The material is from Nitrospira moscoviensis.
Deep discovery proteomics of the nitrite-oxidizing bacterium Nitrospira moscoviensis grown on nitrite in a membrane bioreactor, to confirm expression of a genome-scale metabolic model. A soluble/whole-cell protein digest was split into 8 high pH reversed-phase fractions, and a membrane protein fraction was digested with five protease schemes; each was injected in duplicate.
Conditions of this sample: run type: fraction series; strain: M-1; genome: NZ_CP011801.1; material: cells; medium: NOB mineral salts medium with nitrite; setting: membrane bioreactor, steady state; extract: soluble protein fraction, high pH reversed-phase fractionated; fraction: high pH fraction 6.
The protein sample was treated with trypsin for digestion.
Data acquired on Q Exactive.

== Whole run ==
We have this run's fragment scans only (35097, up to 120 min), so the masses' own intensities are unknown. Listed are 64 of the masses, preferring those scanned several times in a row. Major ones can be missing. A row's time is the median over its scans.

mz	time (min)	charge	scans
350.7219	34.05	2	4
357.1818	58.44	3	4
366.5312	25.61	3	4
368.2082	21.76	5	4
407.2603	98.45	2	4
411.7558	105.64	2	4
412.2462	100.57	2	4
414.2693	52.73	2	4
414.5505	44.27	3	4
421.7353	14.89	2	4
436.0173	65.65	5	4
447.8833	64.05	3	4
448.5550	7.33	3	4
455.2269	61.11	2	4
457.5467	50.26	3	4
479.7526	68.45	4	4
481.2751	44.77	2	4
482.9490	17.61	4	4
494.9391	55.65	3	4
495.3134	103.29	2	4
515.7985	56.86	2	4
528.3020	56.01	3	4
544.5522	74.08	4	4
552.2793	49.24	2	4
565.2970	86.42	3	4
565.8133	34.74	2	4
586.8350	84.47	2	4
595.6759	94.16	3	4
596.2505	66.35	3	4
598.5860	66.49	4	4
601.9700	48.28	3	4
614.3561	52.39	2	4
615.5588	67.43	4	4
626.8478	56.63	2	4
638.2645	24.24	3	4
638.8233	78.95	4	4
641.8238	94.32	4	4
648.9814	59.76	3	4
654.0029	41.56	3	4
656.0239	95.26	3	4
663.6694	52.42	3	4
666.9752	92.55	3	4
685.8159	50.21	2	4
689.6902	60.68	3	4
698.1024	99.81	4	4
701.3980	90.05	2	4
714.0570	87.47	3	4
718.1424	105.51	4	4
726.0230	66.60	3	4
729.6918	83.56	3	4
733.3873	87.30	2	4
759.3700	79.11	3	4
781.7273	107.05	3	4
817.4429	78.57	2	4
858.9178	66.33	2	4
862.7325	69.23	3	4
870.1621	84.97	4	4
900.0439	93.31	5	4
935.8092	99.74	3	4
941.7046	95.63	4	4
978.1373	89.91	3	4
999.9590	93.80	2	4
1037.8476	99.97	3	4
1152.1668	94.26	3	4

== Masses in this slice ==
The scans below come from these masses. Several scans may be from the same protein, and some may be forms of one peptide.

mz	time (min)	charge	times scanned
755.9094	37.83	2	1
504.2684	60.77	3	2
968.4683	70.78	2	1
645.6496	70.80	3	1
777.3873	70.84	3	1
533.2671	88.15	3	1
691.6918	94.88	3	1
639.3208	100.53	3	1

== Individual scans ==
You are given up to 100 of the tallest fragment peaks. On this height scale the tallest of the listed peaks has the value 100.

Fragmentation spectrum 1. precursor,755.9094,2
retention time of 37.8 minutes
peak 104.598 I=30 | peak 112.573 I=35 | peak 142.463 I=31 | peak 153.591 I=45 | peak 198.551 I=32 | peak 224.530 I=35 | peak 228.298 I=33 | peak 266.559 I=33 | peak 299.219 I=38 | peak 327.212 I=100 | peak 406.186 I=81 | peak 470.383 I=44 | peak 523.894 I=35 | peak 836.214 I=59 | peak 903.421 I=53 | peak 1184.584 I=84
Candidate: IGRPLAPLTADC(cam)AR
Confidence: low
Source protein: DNA-binding protein Fis / transcriptional regulator, Fis family (NITMOv2_0458, A0A0K2G7P6), if the peptide is right
Peak assignments:
- a3, 299.219
- b3, 327.212
- y3, 406.186
- y8, 903.421

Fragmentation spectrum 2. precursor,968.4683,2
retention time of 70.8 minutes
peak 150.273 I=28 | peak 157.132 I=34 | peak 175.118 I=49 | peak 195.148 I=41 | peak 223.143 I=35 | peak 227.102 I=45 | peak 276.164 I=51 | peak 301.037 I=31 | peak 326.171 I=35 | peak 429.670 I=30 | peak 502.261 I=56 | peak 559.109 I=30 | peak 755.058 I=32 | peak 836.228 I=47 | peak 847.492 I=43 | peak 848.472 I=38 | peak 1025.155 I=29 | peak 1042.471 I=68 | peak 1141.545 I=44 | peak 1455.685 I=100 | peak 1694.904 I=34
Candidate: ALGTHGAWVTEYFPETR selected as M+1
Confidence: fairly high
Source protein: DNA-binding protein Fis / transcriptional regulator, Fis family (NITMOv2_0458, A0A0K2G7P6)
Peak assignments:
- a2, 157.132
- y1, 175.118
- internal PE, 227.102
- y2, 276.164
- y4, 502.261
- y8, 1042.471
- y9, 1141.545
- y12, 1455.685

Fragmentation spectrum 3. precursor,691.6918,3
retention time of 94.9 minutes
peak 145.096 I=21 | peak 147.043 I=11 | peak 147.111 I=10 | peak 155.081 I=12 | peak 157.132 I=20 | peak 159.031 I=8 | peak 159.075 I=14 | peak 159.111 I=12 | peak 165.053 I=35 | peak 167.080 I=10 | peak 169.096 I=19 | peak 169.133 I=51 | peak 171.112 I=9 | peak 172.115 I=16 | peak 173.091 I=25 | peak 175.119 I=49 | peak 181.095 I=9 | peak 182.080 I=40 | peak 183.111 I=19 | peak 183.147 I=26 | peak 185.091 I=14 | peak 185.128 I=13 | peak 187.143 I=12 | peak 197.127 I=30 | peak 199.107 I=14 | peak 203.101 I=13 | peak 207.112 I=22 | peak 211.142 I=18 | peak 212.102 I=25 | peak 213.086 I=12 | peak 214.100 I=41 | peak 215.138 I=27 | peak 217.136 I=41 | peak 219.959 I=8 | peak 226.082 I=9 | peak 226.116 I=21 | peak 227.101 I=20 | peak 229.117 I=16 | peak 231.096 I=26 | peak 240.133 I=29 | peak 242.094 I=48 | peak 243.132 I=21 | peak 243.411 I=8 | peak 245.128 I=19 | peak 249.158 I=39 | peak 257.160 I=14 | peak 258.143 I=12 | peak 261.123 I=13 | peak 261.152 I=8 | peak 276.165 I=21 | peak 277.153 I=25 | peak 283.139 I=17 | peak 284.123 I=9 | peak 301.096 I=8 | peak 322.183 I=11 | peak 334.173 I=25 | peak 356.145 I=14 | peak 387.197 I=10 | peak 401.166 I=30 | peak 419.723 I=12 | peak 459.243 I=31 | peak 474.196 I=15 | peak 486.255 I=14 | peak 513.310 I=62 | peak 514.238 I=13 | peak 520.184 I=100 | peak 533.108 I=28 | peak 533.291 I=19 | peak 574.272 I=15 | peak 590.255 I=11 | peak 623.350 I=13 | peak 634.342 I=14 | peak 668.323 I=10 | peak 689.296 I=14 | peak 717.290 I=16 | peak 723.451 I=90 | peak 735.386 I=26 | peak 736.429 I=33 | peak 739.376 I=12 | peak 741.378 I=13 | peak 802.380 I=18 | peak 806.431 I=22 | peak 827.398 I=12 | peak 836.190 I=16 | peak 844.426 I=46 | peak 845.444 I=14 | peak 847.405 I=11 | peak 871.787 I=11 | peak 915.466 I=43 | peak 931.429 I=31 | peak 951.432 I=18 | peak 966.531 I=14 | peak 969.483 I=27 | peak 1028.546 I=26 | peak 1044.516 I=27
Candidate: RLLGSAMDAIIELDDHFR selected as M+1
Confidence: high
Source protein: DNA-binding protein Fis / transcriptional regulator, Fis family (NITMOv2_0458, A0A0K2G7P6)
Peak assignments:
- y1, 175.119
- y2, 322.183
- y3, 459.243
- y8-NH3^2+, 514.238
- y4, 574.272
- y5, 689.296
- b14-NH3^2+, 741.378
- y6, 802.380
- b8-NH3, 827.398
- b8, 844.426
- b9, 915.466
- y7, 931.429
- b10, 1028.546
- y8, 1044.516

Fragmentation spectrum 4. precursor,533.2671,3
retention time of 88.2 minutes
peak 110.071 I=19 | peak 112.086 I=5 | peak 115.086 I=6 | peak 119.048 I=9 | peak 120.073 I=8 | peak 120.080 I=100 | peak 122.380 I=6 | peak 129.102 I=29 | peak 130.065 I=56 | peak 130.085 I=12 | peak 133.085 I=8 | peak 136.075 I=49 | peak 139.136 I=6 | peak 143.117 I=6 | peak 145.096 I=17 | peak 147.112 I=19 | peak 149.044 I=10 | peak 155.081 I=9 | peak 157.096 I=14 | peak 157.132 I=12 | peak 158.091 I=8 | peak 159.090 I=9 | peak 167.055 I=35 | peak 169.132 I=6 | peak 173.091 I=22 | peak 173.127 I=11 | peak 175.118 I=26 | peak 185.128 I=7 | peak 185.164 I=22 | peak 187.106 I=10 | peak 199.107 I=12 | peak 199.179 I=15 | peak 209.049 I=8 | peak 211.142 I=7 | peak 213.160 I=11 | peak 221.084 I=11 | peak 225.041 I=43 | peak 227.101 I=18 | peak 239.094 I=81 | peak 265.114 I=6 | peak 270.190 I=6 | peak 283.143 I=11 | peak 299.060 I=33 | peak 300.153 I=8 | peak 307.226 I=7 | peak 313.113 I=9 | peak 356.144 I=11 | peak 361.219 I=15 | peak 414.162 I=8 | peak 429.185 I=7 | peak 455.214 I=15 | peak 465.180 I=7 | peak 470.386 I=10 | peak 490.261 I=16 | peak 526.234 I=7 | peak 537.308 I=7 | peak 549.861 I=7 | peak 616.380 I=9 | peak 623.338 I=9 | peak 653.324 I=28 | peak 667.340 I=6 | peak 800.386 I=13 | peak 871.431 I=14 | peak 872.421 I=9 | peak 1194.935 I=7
Candidate: ATPEEVVAFYESVR selected as M+1
Confidence: high
Source protein: Uncharacterized protein (NITMOv2_4758, A0A0K2GKH1)
Peak assignments:
- imm. R-NH3, 112.086
- imm. F, 120.080
- imm. Y, 136.075
- a2, 145.096
- b2-H2O, 155.081
- y1-NH3, 158.091
- b2, 173.091
- y1, 175.118
- internal PEE, 356.144
- y3, 361.219
- internal PEEV, 455.214
- y4, 490.261
- y5, 653.324
- y6, 800.386
- y7, 871.431

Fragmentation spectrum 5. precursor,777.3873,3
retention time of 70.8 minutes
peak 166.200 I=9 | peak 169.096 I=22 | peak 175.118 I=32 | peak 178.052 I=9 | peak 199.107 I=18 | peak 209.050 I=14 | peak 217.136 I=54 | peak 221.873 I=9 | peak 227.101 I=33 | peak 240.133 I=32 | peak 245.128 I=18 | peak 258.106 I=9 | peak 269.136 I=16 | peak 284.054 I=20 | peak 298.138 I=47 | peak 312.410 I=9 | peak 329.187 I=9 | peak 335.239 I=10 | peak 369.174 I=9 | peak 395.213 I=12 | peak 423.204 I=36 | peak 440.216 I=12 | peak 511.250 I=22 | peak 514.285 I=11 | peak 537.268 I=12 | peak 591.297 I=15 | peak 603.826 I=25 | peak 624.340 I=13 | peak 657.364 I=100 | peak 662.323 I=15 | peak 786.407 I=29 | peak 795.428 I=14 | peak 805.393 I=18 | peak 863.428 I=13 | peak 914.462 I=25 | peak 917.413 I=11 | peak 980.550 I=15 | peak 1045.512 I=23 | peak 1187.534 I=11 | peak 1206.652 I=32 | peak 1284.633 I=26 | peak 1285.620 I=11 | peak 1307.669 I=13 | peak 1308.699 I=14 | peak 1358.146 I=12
Candidate: ALPEAAAPPPMPAAMQEPSAGGIR
Confidence: fairly high
Source protein: DNA-binding protein Fis / transcriptional regulator, Fis family (NITMOv2_0458, A0A0K2G7P6)
Peak assignments:
- y1, 175.118
- internal AAP, 240.133
- internal PEA, 298.138
- y7^2+, 329.187
- internal PEAA, 369.174
- internal PPPM, 423.204
- internal PEAAA, 440.216
- internal PEAAAP, 537.268
- internal PPPMPA, 591.297
- b7, 624.340
- y7, 657.364
- y8, 786.407
- y16^2+, 805.393
- y9, 914.462
- y10, 1045.512
- y13, 1284.633

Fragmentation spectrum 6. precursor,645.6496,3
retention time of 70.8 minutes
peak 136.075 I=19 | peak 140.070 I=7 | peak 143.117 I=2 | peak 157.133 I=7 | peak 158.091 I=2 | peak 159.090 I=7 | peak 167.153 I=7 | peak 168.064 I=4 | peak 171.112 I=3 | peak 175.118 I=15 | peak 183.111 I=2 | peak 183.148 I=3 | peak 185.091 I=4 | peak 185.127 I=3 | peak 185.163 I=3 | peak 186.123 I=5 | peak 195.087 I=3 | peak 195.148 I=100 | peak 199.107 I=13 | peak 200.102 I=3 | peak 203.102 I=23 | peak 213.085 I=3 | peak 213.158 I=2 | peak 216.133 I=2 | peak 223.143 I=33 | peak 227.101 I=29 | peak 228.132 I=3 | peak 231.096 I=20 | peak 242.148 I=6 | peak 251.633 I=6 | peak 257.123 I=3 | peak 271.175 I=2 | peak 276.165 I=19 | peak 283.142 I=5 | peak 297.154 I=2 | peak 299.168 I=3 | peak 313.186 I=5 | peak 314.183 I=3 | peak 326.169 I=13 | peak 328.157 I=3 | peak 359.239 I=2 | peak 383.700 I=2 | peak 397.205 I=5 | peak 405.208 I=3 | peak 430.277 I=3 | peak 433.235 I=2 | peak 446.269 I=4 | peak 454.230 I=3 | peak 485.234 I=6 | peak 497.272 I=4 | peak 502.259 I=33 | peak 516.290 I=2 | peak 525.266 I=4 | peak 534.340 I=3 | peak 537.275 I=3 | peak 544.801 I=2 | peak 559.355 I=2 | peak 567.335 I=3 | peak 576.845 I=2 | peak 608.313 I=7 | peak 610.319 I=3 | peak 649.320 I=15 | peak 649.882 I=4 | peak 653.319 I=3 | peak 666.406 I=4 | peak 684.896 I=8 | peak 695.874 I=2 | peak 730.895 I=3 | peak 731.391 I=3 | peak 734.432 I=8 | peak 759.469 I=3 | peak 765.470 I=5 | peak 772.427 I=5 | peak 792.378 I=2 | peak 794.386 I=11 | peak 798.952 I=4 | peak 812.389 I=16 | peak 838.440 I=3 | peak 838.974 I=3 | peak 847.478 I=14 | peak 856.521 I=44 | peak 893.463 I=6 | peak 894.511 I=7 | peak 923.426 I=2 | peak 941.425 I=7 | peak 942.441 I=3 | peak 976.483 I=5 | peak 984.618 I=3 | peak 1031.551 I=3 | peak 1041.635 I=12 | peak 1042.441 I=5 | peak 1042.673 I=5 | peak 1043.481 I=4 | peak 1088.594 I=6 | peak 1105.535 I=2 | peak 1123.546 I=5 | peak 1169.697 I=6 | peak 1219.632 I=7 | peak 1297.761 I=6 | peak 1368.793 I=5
Candidate: ALGTHGAWVTEYFPETR
Confidence: high
Source protein: DNA-binding protein Fis / transcriptional regulator, Fis family (NITMOv2_0458, A0A0K2G7P6)
Peak assignments:
- imm. Y, 136.075
- a2, 157.133
- y1-NH3, 158.091
- imm. W, 159.090
- y1, 175.118
- b2, 185.127
- b3, 242.148
- y4^2+, 251.633
- y2, 276.165
- y3, 405.208
- y4-NH3, 485.234
- y4, 502.259
- b6, 537.275
- b7, 608.313
- y5, 649.320
- b8, 794.386
- y6, 812.389
- b9, 893.463
- y7-H2O, 923.426
- y7, 941.425
- b11-H2O, 1105.535
- b11, 1123.546
Likely co-fragmented peptide: TEAGLAAVMGHEVVHALAR (3+), giving b2 231.096, y3 359.239, y4 430.277, y5 567.335, y6 666.406, y7 765.470, y8 894.511, y10 1088.594, y11 1219.632

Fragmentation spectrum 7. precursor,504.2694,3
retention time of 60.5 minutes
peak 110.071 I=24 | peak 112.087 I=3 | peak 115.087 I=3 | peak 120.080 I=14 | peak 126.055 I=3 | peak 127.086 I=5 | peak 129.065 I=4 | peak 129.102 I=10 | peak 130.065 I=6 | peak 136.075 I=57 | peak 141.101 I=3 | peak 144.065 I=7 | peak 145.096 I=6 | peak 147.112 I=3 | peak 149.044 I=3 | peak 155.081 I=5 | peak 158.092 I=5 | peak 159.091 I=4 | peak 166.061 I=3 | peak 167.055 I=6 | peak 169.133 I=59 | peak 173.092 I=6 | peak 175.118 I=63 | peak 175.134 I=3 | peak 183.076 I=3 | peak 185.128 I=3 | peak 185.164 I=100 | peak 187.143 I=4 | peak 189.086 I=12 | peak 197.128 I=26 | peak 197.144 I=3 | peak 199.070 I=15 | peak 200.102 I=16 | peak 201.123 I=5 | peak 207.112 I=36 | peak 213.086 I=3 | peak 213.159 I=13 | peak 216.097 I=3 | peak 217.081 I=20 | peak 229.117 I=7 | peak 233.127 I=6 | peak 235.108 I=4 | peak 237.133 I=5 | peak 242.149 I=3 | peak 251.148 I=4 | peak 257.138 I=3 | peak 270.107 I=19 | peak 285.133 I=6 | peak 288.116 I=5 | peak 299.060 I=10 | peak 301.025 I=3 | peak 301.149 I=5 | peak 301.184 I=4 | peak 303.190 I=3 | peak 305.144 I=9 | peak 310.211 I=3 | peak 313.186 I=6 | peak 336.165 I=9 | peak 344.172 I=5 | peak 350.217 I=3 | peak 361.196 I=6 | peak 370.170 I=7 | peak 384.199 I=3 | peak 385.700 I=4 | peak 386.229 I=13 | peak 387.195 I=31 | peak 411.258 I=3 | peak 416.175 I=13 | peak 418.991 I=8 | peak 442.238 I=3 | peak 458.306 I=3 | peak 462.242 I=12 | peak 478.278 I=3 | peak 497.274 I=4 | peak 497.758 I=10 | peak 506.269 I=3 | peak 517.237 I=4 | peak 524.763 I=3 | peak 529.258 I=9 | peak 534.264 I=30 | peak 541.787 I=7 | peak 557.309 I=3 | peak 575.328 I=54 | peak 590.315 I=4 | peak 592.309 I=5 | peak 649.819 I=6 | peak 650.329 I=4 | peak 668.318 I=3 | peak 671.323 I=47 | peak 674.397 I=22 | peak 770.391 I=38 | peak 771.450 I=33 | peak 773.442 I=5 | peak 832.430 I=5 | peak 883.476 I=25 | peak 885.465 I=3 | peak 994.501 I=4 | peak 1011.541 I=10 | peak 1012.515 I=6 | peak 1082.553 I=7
Candidate: VIDTAQLVHFPDR
Confidence: high
Source protein: DNA-binding protein Fis / transcriptional regulator, Fis family (NITMOv2_0458, A0A0K2G7P6)
Peak assignments:
- imm. H, 110.071
- imm. R-NH3, 112.087
- imm. F, 120.080
- internal TA-CO, 145.096
- internal TA-H2O, 155.081
- y1-NH3, 158.092
- internal TA, 173.092
- y1, 175.118
- a2, 185.164
- internal DT-CO, 189.086
- internal DT-H2O, 199.070
- internal AQ, 200.102
- internal ID-CO, 201.123
- internal PD, 213.086
- b2, 213.159
- internal DT, 217.081
- internal ID, 229.117
- internal VH, 237.133
- internal QL, 242.149
- internal HF-CO, 257.138
- internal DTA-H2O, 270.107
- internal HF, 285.133
- internal DTA, 288.116
- internal TAQ, 301.149
- internal AQL, 313.186
- y5^2+, 336.165
- internal LVH, 350.217
- y3-NH3, 370.170
- internal VHF, 384.199
- y6^2+, 385.700
- y3, 387.195
- internal DTAQ, 416.175
- y7^2+, 442.238
- internal QLVH, 478.278
- y8-NH3^2+, 497.758
- y8^2+, 506.269
- y4-NH3, 517.237
- y4, 534.264
- y9^2+, 541.787
- y10^2+, 592.309
- y11^2+, 649.819
- y5, 671.323
- y6, 770.391
- y7, 883.476
- y8-NH3, 994.501
- y8, 1011.541
Likely co-fragmented peptide: AYPVLTWR (2+), giving b2 235.108, y2 361.196, y3 462.242, y4 575.328, y5 674.397, y6 771.450

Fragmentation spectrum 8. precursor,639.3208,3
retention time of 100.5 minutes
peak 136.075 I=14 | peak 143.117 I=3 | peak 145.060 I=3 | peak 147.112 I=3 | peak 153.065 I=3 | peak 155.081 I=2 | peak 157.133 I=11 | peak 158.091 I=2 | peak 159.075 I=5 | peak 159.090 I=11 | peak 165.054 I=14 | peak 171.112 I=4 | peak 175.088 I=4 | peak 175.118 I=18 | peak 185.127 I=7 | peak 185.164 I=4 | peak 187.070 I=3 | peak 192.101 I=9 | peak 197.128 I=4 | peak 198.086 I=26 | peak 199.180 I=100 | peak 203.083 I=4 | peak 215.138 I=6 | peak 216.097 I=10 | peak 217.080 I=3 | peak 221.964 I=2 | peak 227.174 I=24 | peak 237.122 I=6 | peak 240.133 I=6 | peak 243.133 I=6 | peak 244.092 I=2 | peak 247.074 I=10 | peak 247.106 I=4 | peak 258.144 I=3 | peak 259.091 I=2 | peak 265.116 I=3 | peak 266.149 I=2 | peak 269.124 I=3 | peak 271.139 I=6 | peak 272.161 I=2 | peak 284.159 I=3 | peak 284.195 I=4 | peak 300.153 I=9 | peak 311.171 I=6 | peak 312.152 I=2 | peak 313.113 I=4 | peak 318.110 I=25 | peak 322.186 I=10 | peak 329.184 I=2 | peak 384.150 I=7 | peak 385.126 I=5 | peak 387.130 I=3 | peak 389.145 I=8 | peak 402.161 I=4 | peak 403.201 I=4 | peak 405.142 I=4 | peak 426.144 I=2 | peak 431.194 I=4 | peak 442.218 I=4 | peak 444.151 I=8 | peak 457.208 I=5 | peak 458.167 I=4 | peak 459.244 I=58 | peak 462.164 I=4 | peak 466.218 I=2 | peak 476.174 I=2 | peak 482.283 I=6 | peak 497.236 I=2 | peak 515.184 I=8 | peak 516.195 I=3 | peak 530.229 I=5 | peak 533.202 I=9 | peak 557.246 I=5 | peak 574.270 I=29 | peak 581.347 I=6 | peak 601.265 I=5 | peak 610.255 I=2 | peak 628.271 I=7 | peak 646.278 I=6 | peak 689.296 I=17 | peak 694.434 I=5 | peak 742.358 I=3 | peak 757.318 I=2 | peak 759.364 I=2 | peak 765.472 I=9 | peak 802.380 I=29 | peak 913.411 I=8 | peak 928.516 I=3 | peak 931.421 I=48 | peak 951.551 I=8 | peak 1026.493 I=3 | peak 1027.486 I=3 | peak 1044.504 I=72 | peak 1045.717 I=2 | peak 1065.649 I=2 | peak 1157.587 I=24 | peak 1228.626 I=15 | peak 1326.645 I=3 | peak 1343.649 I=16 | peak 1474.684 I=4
Candidate: LLGSAMDAIIELDDHFR
Confidence: high
Source protein: DNA-binding protein Fis / transcriptional regulator, Fis family (NITMOv2_0458, A0A0K2G7P6)
Peak assignments:
- internal LG-CO, 143.117
- internal GS, 145.060
- internal AI-CO, 157.133
- y1-NH3, 158.091
- internal SA, 159.075
- internal LG, 171.112
- internal AM-CO, 175.088
- y1, 175.118
- internal AI, 185.127
- internal DA, 187.070
- internal GSA-H2O, 198.086
- a2, 199.180
- internal AM, 203.083
- internal IE-CO, 215.138
- internal GSA, 216.097
- b2, 227.174
- internal LGS-H2O, 240.133
- internal IE, 243.133
- internal MD, 247.074
- internal LGS, 258.144
- b3, 284.195
- internal DAI, 300.153
- internal AMD, 318.110
- y2, 322.186
- internal AMDA, 389.145
- internal SAMD, 405.142
- internal MDAI, 431.194
- y3-NH3, 442.218
- y7-H2O^2+, 457.208
- y3, 459.244
- y7^2+, 466.218
- internal DDHF, 515.184
- y4-NH3, 557.246
- y4, 574.270
- y5, 689.296
- b8, 759.364
- y6, 802.380
- y7-H2O, 913.411
- y7, 931.421
- y8-H2O, 1026.493
- y8-NH3, 1027.486
- y8, 1044.504
- y9, 1157.587
- y10, 1228.626
- y11, 1343.649
- y12, 1474.684
Likely co-fragmented peptide: YTLSEEEIWAIVAHVR (3+), giving b2 265.116, y4 482.283, y5 581.347, y6 694.434, y7 765.472, y8 951.551

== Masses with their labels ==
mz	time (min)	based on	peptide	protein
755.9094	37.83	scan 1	IGRPLAPLTADC(cam)AR (uncertain)	DNA-binding protein Fis / transcriptional regulator, Fis family (A0A0K2G7P6), if the peptide is right
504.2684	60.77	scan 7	VIDTAQLVHFPDR	DNA-binding protein Fis / transcriptional regulator, Fis family (A0A0K2G7P6)
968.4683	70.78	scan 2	ALGTHGAWVTEYFPETR selected as M+1	DNA-binding protein Fis / transcriptional regulator, Fis family (A0A0K2G7P6)
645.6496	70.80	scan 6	ALGTHGAWVTEYFPETR	DNA-binding protein Fis / transcriptional regulator, Fis family (A0A0K2G7P6)
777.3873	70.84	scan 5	ALPEAAAPPPMPAAMQEPSAGGIR	DNA-binding protein Fis / transcriptional regulator, Fis family (A0A0K2G7P6)
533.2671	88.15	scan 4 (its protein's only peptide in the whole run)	ATPEEVVAFYESVR selected as M+1	Uncharacterized protein (A0A0K2GKH1) (rests on one peptide)
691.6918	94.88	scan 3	RLLGSAMDAIIELDDHFR selected as M+1	DNA-binding protein Fis / transcriptional regulator, Fis family (A0A0K2G7P6)
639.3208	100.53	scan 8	LLGSAMDAIIELDDHFR	DNA-binding protein Fis / transcriptional regulator, Fis family (A0A0K2G7P6)

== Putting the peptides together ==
- Scans 2, 3, 5, 6, 7 and 8: 5 peptides of DNA-binding protein Fis / transcriptional regulator, Fis family (NITMOv2_0458, A0A0K2G7P6). These scans cover residues 47-63, 92-104, 186-203 and 570-593 of its 647 residues. Scan 1 may belong here too.